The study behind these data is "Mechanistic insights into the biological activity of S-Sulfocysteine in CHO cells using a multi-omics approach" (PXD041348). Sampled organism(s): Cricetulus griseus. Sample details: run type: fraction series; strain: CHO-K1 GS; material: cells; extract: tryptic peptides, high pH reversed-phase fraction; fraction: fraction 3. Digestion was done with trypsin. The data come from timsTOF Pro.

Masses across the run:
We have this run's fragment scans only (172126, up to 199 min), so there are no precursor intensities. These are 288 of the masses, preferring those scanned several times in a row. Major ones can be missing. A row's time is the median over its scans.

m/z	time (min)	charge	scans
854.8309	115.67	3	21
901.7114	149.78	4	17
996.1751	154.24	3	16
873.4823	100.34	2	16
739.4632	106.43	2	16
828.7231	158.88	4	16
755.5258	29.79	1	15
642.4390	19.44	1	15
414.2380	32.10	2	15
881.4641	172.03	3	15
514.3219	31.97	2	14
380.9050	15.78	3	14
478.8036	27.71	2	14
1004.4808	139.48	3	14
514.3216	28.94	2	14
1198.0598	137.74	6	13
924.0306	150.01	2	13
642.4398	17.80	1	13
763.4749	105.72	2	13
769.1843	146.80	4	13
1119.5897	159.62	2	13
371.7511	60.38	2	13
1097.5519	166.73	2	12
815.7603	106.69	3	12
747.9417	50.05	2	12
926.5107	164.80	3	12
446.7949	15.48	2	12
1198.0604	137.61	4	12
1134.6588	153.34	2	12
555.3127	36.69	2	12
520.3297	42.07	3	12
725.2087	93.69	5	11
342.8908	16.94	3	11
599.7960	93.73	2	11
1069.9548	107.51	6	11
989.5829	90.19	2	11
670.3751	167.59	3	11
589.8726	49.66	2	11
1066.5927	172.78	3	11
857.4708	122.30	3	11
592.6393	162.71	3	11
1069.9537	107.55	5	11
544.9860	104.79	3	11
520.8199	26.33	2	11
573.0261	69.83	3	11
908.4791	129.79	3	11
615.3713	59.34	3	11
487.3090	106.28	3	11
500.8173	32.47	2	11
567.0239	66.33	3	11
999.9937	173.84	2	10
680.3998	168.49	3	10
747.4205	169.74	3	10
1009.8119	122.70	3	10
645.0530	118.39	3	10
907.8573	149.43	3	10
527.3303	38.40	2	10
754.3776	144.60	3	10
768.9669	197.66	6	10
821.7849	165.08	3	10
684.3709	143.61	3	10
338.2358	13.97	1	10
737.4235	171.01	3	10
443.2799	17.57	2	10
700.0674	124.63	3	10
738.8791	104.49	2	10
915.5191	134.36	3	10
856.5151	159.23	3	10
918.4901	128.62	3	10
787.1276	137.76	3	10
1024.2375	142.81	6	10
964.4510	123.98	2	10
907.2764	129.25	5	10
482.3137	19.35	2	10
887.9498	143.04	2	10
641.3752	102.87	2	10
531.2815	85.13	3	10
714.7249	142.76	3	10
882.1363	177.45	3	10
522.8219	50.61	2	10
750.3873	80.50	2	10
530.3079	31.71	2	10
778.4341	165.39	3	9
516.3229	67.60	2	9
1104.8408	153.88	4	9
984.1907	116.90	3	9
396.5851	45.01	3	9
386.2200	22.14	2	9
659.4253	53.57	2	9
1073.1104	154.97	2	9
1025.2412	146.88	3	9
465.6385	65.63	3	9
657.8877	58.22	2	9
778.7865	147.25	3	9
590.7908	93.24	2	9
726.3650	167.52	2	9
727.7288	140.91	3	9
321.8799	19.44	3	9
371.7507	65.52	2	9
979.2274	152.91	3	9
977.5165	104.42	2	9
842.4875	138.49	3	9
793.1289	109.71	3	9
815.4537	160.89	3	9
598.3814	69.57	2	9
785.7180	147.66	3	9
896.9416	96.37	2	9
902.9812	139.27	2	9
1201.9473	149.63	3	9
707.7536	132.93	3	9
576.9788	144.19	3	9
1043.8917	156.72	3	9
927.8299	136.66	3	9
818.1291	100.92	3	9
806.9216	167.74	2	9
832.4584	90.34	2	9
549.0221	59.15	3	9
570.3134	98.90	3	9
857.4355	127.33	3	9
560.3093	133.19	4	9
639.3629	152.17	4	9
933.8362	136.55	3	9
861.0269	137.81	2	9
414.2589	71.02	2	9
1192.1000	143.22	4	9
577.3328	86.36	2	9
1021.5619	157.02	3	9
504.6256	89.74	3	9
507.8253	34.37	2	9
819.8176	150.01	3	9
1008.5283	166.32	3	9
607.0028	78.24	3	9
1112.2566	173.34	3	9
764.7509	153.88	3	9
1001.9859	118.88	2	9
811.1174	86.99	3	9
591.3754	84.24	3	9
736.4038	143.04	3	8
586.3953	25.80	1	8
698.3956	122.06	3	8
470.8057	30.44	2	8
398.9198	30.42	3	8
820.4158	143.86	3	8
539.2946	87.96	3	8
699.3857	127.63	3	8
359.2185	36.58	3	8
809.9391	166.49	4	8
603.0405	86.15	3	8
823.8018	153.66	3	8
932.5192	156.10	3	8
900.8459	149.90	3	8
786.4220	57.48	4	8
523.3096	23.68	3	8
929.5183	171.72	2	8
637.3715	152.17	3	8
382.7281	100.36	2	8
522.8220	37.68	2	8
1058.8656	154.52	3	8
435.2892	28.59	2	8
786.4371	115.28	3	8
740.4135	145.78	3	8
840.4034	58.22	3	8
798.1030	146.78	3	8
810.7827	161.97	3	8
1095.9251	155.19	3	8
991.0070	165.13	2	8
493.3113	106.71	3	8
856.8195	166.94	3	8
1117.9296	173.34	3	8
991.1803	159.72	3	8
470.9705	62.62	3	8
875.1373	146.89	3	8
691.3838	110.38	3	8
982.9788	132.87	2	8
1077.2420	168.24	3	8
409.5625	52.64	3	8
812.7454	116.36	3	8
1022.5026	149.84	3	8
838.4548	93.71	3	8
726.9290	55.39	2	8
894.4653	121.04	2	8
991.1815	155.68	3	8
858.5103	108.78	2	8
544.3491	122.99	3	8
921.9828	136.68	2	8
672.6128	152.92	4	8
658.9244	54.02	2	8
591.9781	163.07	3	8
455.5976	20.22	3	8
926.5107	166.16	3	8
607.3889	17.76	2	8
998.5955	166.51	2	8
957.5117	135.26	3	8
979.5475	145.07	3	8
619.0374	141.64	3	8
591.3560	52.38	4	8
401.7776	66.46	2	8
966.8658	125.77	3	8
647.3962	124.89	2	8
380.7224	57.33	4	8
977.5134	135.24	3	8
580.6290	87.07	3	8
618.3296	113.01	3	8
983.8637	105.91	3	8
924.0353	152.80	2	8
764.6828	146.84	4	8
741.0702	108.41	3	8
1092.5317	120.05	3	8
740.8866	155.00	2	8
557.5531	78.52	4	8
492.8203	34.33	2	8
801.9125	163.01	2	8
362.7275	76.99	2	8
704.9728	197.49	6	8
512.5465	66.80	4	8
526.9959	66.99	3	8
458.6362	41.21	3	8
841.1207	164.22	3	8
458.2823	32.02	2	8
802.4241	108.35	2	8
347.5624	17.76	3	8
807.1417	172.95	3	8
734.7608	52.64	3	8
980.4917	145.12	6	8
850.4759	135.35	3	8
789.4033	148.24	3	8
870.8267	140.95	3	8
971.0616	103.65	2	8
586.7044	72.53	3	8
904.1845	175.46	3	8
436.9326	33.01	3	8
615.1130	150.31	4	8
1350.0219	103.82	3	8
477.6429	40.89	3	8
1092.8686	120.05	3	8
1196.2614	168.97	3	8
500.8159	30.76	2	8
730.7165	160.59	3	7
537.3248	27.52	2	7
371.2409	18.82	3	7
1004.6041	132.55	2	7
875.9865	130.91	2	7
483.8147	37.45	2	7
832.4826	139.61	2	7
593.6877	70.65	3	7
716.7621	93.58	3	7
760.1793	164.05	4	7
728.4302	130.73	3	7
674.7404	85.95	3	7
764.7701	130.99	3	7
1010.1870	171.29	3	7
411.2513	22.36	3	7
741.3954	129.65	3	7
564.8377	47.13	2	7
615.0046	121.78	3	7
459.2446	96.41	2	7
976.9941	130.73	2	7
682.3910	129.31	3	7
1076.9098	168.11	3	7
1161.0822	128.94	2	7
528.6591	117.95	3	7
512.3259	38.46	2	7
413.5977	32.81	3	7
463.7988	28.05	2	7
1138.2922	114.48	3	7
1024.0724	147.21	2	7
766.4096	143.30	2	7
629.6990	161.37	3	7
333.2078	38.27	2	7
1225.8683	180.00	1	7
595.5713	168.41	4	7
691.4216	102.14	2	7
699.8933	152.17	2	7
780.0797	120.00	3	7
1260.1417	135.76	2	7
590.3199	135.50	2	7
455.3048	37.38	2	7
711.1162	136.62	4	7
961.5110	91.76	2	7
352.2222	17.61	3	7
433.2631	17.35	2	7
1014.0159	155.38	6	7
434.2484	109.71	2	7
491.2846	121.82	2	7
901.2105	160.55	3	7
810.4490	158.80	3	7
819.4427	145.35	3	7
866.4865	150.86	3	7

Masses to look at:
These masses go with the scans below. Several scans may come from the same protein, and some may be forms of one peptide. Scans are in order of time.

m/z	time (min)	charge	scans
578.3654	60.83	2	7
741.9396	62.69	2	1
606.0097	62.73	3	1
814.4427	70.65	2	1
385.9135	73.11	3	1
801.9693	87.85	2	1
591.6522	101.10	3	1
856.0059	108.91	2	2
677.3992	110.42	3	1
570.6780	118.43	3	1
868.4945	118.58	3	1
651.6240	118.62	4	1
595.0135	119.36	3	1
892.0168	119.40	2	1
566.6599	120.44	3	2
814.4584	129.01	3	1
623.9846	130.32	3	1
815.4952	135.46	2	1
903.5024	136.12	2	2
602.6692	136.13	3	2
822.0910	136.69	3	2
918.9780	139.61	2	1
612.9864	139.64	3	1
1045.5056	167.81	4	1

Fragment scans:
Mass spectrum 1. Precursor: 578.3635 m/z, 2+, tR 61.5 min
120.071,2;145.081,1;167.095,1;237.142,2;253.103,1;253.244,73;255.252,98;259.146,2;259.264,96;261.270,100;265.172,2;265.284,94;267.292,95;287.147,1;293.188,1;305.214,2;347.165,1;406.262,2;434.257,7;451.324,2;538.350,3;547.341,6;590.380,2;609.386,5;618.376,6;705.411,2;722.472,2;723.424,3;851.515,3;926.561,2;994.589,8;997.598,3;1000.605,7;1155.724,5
ID: (+304.21)-EIAILHR (40%)
Protein: Coiled-coil domain-containing protein 93 (Ccdc93, G3H5F2), if the peptide is right
Ions assigned:
whole tag	305.214
a1	406.262
b1	434.257
y4	538.350
b2	547.341
a3	590.380
y5	609.386
b3	618.376
y6	722.472
prec	1155.724

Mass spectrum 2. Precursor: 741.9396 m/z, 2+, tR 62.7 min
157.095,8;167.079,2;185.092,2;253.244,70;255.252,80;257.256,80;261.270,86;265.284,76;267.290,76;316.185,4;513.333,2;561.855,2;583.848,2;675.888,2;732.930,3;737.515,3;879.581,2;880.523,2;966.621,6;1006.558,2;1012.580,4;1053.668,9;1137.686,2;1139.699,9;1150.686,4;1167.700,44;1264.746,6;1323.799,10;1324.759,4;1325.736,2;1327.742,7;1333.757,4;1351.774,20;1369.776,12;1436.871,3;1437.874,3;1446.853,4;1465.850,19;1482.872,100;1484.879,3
ID: (+304.21)-K(+304.21)AASSNPSI (90%)
Protein: 2'-deoxynucleoside 5'-phosphate N-hydrolase 1 (Dnph1, G3HYT5)
Ions assigned:
y3	316.185
prec-H2O²⁺	732.930
b1	737.515
b3	879.581
b4	966.621
b5	1053.668
a6	1139.699
b6-NH3	1150.686
b6	1167.700
b7	1264.746
b8-H2O	1333.757
b8	1351.774
prec	1482.872

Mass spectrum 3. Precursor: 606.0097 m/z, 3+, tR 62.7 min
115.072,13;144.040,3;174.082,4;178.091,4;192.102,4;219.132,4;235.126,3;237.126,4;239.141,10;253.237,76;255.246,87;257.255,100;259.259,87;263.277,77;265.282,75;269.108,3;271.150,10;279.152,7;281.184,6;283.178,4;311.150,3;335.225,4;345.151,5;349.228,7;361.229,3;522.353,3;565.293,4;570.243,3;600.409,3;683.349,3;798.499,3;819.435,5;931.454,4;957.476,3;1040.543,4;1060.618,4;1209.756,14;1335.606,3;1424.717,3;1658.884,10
ID: (+304.21)-GGREDQALYAK(+304.21) (90%)
Protein: 2'-deoxynucleoside 5'-phosphate N-hydrolase 1 (Dnph1, G3HYT5)
Ions assigned:
y2	522.353
b10²⁺	683.349
y4	798.499
b5	819.435

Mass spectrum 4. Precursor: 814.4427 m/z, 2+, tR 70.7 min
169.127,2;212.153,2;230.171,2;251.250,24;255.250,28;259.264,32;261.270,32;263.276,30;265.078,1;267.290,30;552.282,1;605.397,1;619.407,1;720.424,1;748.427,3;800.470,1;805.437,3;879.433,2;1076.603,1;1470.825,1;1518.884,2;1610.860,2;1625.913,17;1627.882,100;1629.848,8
ID: (+304.21)-SC(+57.02)PVMSGGPK(+304.21) (70%)
Protein: non-specific serine/threonine protein kinase (H671_5g15016, A0A061I291), if the peptide is right
Ions assigned:
b2	552.282
y3	605.397
prec-H2O²⁺	805.437
b5	879.433
y8	1076.603
prec	1627.882

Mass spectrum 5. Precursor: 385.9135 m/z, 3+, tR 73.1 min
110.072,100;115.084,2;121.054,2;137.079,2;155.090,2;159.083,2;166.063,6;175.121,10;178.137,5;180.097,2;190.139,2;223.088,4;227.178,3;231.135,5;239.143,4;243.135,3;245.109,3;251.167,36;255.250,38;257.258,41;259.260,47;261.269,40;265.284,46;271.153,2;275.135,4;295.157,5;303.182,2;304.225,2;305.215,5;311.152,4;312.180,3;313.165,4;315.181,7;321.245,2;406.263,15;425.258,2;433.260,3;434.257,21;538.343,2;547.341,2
ID: (+304.21)-EIAILHR (45%)
Protein: Coiled-coil domain-containing protein 93 (Ccdc93, G3H5F2), if the peptide is right
Ions assigned:
imm. H	110.072
y1	175.121
y2-NH3	295.157
whole tag	305.215
y2	312.180
a1	406.263
y3	425.258
b1	434.257
y4	538.343
b2	547.341

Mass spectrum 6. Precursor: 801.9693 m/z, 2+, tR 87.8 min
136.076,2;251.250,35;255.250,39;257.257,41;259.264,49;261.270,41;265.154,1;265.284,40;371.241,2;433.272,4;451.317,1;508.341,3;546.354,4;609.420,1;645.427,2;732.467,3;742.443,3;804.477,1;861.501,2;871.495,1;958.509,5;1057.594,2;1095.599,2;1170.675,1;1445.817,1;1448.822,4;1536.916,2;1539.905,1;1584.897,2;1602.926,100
ID: (+304.21)-QIVSEYAGK(+304.21) (90%)
Protein: Coiled-coil domain-containing protein 93 (Ccdc93, G3H5F2)
Ions assigned:
imm. Y	136.076
b1	433.272
y1	451.317
y2	508.341
b2	546.354
b3	645.427
b4	732.467
y4	742.443
b5	861.501
y5	871.495
y6	958.509
y7	1057.594
b7	1095.599
y8	1170.675
prec	1602.926

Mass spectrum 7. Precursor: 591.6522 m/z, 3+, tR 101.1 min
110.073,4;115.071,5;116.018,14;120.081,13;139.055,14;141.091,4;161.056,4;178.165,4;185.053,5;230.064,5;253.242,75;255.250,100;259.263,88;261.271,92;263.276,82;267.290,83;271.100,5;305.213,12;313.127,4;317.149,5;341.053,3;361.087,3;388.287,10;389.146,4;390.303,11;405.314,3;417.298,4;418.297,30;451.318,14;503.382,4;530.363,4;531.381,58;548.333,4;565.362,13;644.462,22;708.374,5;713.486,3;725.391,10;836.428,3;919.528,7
ID: (+304.21)-LILC(+57.02)DEC(+57.02)NK(+304.21) (99%)
Protein: Tyrosine-protein kinase BAZ1B (Baz1b, A0A8C2QBZ6)
Ions assigned:
whole tag	305.213
int. LC(+57.02)D	389.146
a1	390.303
b1	418.297
y1	451.318
a2	503.382
b2	531.381
y2-NH3	548.333
y2	565.362
b3	644.462
y3	725.391
y4-H2O	836.428
b5	919.528

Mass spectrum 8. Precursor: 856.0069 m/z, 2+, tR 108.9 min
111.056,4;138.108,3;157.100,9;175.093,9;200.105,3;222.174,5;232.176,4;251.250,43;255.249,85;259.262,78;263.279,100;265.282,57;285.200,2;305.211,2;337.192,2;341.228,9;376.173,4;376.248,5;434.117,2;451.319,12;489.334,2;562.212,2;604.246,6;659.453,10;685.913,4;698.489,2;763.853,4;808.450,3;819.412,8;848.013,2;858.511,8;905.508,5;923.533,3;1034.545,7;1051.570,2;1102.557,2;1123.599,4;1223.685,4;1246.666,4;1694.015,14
ID: (+304.21)-ALVAMNENLK(+304.21) (90%)
Protein: Coiled-coil domain-containing protein 93 (Ccdc93, G3H5F2)
Ions assigned:
whole tag	305.211
b1	376.248
y1	451.319
b2	489.334
b4	659.453
y6-H2O	1034.545
y7	1123.599

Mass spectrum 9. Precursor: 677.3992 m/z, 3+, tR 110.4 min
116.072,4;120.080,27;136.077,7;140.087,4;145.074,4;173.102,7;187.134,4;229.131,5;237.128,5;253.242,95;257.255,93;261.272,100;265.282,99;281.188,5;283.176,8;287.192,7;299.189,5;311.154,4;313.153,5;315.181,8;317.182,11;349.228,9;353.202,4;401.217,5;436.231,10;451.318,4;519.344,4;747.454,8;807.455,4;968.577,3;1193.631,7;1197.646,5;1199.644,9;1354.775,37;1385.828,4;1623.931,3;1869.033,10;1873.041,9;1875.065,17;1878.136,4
ID: (+304.21)-TIIDLSDTYK(+304.21)PR (90%)
Protein: Coiled-coil domain-containing protein 93 (Ccdc93, G3H5F2)
Ions assigned:
imm. Y	136.077
b2	519.344
b4	747.454
y5	968.577

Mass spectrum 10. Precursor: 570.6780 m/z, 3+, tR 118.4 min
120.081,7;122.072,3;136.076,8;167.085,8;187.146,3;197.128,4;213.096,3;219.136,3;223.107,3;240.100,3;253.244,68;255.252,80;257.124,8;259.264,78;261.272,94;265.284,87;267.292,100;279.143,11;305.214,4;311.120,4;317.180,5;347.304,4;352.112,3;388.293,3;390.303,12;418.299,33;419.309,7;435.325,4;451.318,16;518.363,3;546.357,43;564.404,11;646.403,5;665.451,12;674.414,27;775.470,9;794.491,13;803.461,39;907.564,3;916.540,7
ID: (+304.21)-LQQEIETLK(+304.21) (99%)
Protein: Coiled-coil domain-containing protein 93 (Ccdc93, G3H5F2)
Ions assigned:
whole tag	305.214
a1	390.303
b1	418.299
y1	451.318
a2	518.363
b2	546.357
y2	564.404
y3	665.451
b3	674.414
y4	794.491
b4	803.461
b5	916.540

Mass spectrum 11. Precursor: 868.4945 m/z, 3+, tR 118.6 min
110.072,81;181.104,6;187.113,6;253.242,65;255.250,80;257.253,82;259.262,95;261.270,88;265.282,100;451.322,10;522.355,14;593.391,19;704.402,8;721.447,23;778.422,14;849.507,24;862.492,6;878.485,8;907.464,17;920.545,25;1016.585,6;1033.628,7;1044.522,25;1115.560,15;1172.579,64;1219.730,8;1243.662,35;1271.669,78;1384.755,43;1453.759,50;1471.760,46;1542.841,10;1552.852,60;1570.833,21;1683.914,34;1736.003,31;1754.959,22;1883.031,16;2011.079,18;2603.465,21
ID: (+304.21)-GTLSDEHAGVISVLAQQAAK(+304.21) (99%)
Protein: Ragulator complex protein LAMTOR5 (LOC100774846, A0A9J7F5R9)
Ions assigned:
imm. H	110.072
y1	451.322
y2	522.355
y3	593.391
y4	721.447
b5	778.422
y5	849.507
prec-H2O³⁺	862.492
b6	907.464
y6	920.545
y7	1033.628
b7	1044.522
b8	1115.560
b9	1172.579
y9	1219.730
b12-H2O	1453.759
b12	1471.760
a13	1542.841
b13	1570.833
b14	1683.914
b15	1754.959
b17	2011.079
prec	2603.465

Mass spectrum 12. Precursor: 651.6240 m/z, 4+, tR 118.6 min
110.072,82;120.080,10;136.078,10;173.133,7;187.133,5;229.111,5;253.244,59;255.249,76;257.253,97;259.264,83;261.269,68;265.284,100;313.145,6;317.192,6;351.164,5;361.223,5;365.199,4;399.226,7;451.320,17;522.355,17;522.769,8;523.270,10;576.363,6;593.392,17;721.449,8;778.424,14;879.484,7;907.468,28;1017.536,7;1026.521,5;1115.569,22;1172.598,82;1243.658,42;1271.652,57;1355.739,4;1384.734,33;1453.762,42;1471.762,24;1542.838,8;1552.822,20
The same neutral mass as scan 11, at another charge and at about the same time. The peaks in common include that scan's b6, b8, b9, b12, y1, y2, y3 and y4.
ID: (+304.21)-GTLSDEHAGVISVLAQQAAK(+304.21) (99%)
Protein: Ragulator complex protein LAMTOR5 (LOC100774846, A0A9J7F5R9)
Ions assigned:
imm. H	110.072
y4²⁺	361.223
y1	451.320
y2	522.355
b7²⁺	522.769
b7²⁺ isotope	523.270
b3	576.363
y3	593.392
y4	721.449
b5	778.424
b6	907.468
b7-H2O	1026.521
b8	1115.569
b9	1172.598
a10	1243.658
b10	1271.652
b11	1384.734
b12-H2O	1453.762
b12	1471.762
b13-H2O	1552.822

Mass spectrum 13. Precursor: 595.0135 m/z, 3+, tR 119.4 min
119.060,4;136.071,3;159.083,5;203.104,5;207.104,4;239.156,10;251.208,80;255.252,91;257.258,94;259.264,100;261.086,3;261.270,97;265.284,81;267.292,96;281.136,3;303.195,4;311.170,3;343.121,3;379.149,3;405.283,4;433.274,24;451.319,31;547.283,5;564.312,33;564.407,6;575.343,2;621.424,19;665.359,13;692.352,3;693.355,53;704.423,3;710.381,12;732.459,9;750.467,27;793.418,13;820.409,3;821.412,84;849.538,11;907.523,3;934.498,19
ID: (+304.21)-QMEQIVEGIK(+304.21) (99%)
Protein: Coiled-coil domain-containing protein 93 (Ccdc93, G3H5F2)
Ions assigned:
b1	433.274
y1	451.319
b2-NH3	547.283
b2	564.312
y2	564.407
y3	621.424
a3	665.359
b3	693.355
y4-H2O	732.459
y4	750.467
a4	793.418
b4	821.412
y5	849.538
b5	934.498

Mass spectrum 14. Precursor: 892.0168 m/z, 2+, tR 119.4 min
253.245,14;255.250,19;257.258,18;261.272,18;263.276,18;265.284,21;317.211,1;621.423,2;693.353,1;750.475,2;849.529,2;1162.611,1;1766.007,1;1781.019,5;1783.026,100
The same neutral mass as scan 13, in a different charge state and at about the same time. Shared peaks include that scan's b3, y3, y4 and y5.
ID: (+304.21)-QMEQIVEGIK(+304.21) (90%)
Protein: Coiled-coil domain-containing protein 93 (Ccdc93, G3H5F2)
Ions assigned:
y3	621.423
b3	693.353
y4	750.475
y5	849.529
b7	1162.611
prec	1783.026

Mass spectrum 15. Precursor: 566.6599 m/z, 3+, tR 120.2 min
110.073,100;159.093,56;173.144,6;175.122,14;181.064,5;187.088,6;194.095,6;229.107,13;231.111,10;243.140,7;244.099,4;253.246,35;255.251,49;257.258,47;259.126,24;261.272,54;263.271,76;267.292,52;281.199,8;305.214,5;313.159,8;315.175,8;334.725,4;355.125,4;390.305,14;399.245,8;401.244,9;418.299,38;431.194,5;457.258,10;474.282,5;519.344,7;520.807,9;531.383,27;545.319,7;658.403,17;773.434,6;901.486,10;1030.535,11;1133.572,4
ID: (+304.21)-LIHEQDLAWLR (99%)
Protein: 2'-deoxynucleoside 5'-phosphate N-hydrolase 1 (Dnph1, G3HYT5)
Ions assigned:
imm. H	110.073
imm. W	159.093
y1	175.122
whole tag	305.214
b3²⁺	334.725
a1	390.305
b4²⁺	399.245
b1	418.299
y3-NH3	457.258
y3	474.282
b2	531.383
y4	545.319
y5	658.403
y6	773.434
y7	901.486
y8	1030.535

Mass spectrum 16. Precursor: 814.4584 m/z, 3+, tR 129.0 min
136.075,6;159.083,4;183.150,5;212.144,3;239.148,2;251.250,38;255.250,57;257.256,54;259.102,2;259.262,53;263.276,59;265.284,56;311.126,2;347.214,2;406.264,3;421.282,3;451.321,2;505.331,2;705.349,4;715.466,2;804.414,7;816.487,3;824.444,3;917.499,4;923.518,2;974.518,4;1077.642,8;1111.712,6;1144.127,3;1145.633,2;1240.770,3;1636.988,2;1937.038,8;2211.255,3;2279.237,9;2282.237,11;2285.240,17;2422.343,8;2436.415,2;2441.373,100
ID: (+304.21)-TVPLYLEEDIRPEMK(+304.21) (90%)
Protein: Acyl-CoA desaturase-like protein (H671_3g8866, A0A061IE97)
Ions assigned:
imm. Y	136.075
b1	406.264
y1	451.321
b2	505.331
b4	715.466
y6	1077.642
y13	1937.038
prec	2441.373
Apparently also in the isolation window: (+304.21)-DNNGVIGLLEPMK(+304.21)K(+304.21), 3+, precursor 814.15. Ions: b4 705.349, b5 804.414, b6 917.499, b7 974.518, y4 1111.712

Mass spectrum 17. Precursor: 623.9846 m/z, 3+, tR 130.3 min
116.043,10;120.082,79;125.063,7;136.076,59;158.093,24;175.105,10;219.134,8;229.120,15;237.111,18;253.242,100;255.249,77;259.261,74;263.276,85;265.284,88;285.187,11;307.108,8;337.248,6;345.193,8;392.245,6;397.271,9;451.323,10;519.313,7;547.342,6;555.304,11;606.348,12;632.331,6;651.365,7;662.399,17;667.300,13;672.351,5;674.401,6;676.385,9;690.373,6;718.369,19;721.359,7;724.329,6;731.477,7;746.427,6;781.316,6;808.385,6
ID: (+304.21)-SC(+57.02)DGNQELLNFLR (90%)
Protein: Tyrosine-protein kinase BAZ1B (Baz1b, A0A8C2QBZ6)
Ions assigned:
imm. F	120.082
y1-NH3	158.093
b1	392.245
y5	662.399
b3	667.300
b4	724.329

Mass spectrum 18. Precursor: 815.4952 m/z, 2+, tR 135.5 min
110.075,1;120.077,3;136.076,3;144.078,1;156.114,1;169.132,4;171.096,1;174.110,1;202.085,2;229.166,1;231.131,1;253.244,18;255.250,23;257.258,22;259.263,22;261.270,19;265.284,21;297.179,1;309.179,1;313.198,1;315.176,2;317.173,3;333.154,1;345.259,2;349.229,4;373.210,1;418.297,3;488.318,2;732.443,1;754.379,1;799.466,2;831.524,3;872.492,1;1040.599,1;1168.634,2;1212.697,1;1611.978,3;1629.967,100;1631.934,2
ID: (+304.21)-IISNVPVDSLIR (90%)
Protein: Tyrosine-protein kinase BAZ1B (Baz1b, A0A8C2QBZ6)
Ions assigned:
b1	418.297
y4	488.318
y7	799.466
b5	831.524
y11	1212.697

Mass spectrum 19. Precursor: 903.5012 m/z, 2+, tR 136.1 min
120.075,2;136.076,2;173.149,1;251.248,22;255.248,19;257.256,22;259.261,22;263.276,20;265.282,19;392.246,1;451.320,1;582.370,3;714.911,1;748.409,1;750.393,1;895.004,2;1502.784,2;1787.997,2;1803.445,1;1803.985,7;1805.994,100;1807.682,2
ID: (+304.21)-SVQEFLTDMK(+304.21) (90%)
Protein: Tyrosine-protein kinase BAZ1B (Baz1b, A0A8C2QBZ6)
Ions assigned:
b1	392.246
y1	451.320
y2	582.370
b4	748.409
prec-NH3²⁺	895.004
prec	1805.994

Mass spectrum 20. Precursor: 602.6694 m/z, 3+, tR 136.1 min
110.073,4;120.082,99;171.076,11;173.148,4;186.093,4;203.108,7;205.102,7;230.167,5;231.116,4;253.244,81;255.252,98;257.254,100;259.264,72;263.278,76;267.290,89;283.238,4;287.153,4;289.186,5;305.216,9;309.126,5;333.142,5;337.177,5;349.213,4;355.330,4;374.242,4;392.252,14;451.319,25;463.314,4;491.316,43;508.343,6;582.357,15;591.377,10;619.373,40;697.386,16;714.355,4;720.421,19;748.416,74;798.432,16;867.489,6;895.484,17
Same neutral mass as scan 19, in a different charge state and at about the same time. Recurring here: that scan's b4, y1 and y2.
ID: (+304.21)-SVQEFLTDMK(+304.21) (99%)
Protein: Tyrosine-protein kinase BAZ1B (Baz1b, A0A8C2QBZ6)
Ions assigned:
imm. F	120.082
whole tag	305.216
y1	451.319
b2	491.316
y2	582.357
a3	591.377
b3	619.373
y3	697.386
a4	720.421
b4	748.416
y4	798.432
a5	867.489
b5	895.484

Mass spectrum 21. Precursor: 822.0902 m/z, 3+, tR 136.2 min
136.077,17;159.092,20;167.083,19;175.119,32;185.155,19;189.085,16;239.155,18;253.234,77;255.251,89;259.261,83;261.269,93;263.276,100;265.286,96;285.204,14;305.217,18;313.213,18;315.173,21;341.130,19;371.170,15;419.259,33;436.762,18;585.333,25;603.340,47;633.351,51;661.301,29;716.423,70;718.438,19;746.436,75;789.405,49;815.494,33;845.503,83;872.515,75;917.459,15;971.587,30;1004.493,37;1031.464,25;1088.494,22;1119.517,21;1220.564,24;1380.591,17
ID: (+304.21)-NPSIVGVLC(+57.02)TDSQGLNLGC(+57.02)R (99%)
Protein: Ragulator complex protein LAMTOR5 (LOC100774846, A0A9J7F5R9)
Ions assigned:
y1	175.119
b1	419.259
b3-H2O	585.333
b3	603.340
b4	716.423
y7	789.405
b5	815.494
b6	872.515
y8	917.459
b7	971.587
y9	1004.493
y10	1119.517
y11	1220.564
y12	1380.591
Apparently also in the isolation window: (+304.21)-DVGGIVLANAC(+57.02)GPC(+57.02)IGQWDR, 3+, precursor 821.41. Ions: b4 633.351, y5 661.301, b5 746.436, b6 845.503, y9 1088.494

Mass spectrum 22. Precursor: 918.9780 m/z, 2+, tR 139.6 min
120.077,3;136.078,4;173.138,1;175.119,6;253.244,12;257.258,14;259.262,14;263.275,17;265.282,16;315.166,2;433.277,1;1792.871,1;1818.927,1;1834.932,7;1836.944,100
ID: (+304.21)-QFFTLYNTLDDR (60%)
Protein: Coiled-coil domain-containing protein 93 (Ccdc93, G3H5F2), if the peptide is right
Ions assigned:
imm. Y	136.078
y1	175.119
b1	433.277
prec	1836.944

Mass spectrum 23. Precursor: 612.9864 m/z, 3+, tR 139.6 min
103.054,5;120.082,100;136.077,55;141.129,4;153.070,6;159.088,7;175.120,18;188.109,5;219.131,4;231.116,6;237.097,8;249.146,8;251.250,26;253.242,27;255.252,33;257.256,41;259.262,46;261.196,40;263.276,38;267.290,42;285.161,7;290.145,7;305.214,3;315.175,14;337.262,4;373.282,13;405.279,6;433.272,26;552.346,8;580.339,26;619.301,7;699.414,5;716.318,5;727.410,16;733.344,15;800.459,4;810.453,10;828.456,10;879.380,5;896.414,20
ID: (+304.21)-QFFTLYNTLDDR (99%)
Protein: Coiled-coil domain-containing protein 93 (Ccdc93, G3H5F2)
Ions assigned:
imm. F	120.082
imm. Y	136.077
y1	175.120
y2	290.145
whole tag	305.214
a1	405.279
b1	433.272
a2	552.346
b2	580.339
y5	619.301
a3	699.414
y6-NH3	716.318
b3	727.410
y6	733.344
a4	800.459
b4-H2O	810.453
b4	828.456
y7-NH3	879.380
y7	896.414

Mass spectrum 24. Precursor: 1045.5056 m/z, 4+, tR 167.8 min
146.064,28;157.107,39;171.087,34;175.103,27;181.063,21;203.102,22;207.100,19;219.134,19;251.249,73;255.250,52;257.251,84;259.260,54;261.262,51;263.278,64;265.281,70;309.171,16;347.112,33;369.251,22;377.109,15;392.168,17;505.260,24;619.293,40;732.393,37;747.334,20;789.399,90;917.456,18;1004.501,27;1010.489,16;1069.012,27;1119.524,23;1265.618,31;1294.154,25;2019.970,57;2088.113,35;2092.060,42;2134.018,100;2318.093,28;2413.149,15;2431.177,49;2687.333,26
Compared with scan 21, this peptide measures about 1714.74 Da heavier. Recurring here: scan 21's y7, y8, y9 and y10. Shifted by that mass: that scan's b1 to 2134.018 (b15 here), b3 to 2318.093 (b17 here), b4 to 2431.177 (b18 here).
ID: (+42.01)-MEATLEQHLEDTM(+15.99)K(+304.21)NPSIVGVLC(+57.02)TDSQGLNLGC(+57.02)R (65%) / (+42.01)-M(+15.99)EATLEQHLEDTMK(+304.21)NPSIVGVLC(+57.02)TDSQGLNLGC(+57.02)R (25%)
The doubt is over which residue is modified.
Protein: a variant or close relative of Ragulator complex protein LAMTOR5 (LOC100774846, A0A9J7F5R9)
Ions assigned for the first candidate:
a1	146.064
y1-H2O	157.107
int. IVGV	369.251
y3	392.168
y4	505.260
y5	619.293
y6	732.393
y13²⁺	747.334
y7	789.399
y8	917.456
y9	1004.501
b14²⁺	1010.489
y10	1119.524
b19²⁺	1265.618
b20²⁺	1294.154
b14	2019.970
b15	2134.018
b17	2318.093
b18-H2O	2413.149
b18	2431.177

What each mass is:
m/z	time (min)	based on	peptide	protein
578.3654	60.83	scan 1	(+304.21)-EIAILHR (only a guess)	Ccdc93, if the peptide is right
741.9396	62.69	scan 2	(+304.21)-K(+304.21)AASSNPSI	Dnph1
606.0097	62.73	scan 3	(+304.21)-GGREDQALYAK(+304.21)	Dnph1
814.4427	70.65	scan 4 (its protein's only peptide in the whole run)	(+304.21)-SC(+57.02)PVMSGGPK(+304.21) (uncertain)	non-specific serine/threonine protein kinase (A0A061I291), if the peptide is right (rests on one peptide)
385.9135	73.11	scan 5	(+304.21)-EIAILHR (only a guess)	Ccdc93, if the peptide is right
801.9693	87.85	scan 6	(+304.21)-QIVSEYAGK(+304.21)	Ccdc93
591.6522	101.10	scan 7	(+304.21)-LILC(+57.02)DEC(+57.02)NK(+304.21)	Baz1b
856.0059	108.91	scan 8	(+304.21)-ALVAMNENLK(+304.21)	Ccdc93
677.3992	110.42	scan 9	(+304.21)-TIIDLSDTYK(+304.21)PR	Ccdc93
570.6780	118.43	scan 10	(+304.21)-LQQEIETLK(+304.21)	Ccdc93
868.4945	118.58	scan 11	(+304.21)-GTLSDEHAGVISVLAQQAAK(+304.21)	Ragulator complex protein LAMTOR5 (A0A9J7F5R9)
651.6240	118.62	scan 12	(+304.21)-GTLSDEHAGVISVLAQQAAK(+304.21)	Ragulator complex protein LAMTOR5 (A0A9J7F5R9)
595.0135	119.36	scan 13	(+304.21)-QMEQIVEGIK(+304.21)	Ccdc93
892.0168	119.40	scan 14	(+304.21)-QMEQIVEGIK(+304.21)	Ccdc93
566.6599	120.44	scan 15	(+304.21)-LIHEQDLAWLR	Dnph1
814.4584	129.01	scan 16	(+304.21)-TVPLYLEEDIRPEMK(+304.21)	Acyl-CoA desaturase-like protein (A0A061IE97)
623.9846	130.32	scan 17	(+304.21)-SC(+57.02)DGNQELLNFLR	Baz1b
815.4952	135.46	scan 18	(+304.21)-IISNVPVDSLIR	Baz1b
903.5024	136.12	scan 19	(+304.21)-SVQEFLTDMK(+304.21)	Baz1b
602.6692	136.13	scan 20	(+304.21)-SVQEFLTDMK(+304.21)	Baz1b
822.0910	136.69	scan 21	(+304.21)-NPSIVGVLC(+57.02)TDSQGLNLGC(+57.02)R	Ragulator complex protein LAMTOR5 (A0A9J7F5R9)
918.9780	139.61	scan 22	(+304.21)-QFFTLYNTLDDR (uncertain)	Ccdc93, if the peptide is right
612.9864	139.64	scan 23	(+304.21)-QFFTLYNTLDDR	Ccdc93
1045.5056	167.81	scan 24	(+42.01)-MEATLEQHLEDTM(+15.99)K(+304.21)NPSIVGVLC(+57.02)TDSQGLNLGC(+57.02)R (site uncertain)	a variant or close relative of Ragulator complex protein LAMTOR5 (A0A9J7F5R9)

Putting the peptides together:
- Scans 2, 3 and 15: 3 peptides of 2'-deoxynucleoside 5'-phosphate N-hydrolase 1 (Dnph1, G3HYT5). These scans cover residues 20-30, 64-74 and 155-163 of its 163 residues.
- Scans 6, 8, 9, 10, 13, 14 and 23: 6 peptides of Coiled-coil domain-containing protein 93 (Ccdc93, G3H5F2). These scans cover residues 168-179, 288-296, 388-397, 414-422, 513-524 and 558-567 of its 627 residues. Scans 1, 5 and 22 may belong here too.
- Scans 7, 17, 18, 19 and 20: 4 peptides of Tyrosine-protein kinase BAZ1B (Baz1b, A0A8C2QBZ6). These scans cover residues 232-243, 1042-1054, 1197-1205 and 1397-1406 of its 1480 residues.
- Scans 11, 12, 21 and 24: 3 peptides of Ragulator complex protein LAMTOR5 (LOC100774846, A0A9J7F5R9) or of its close relatives.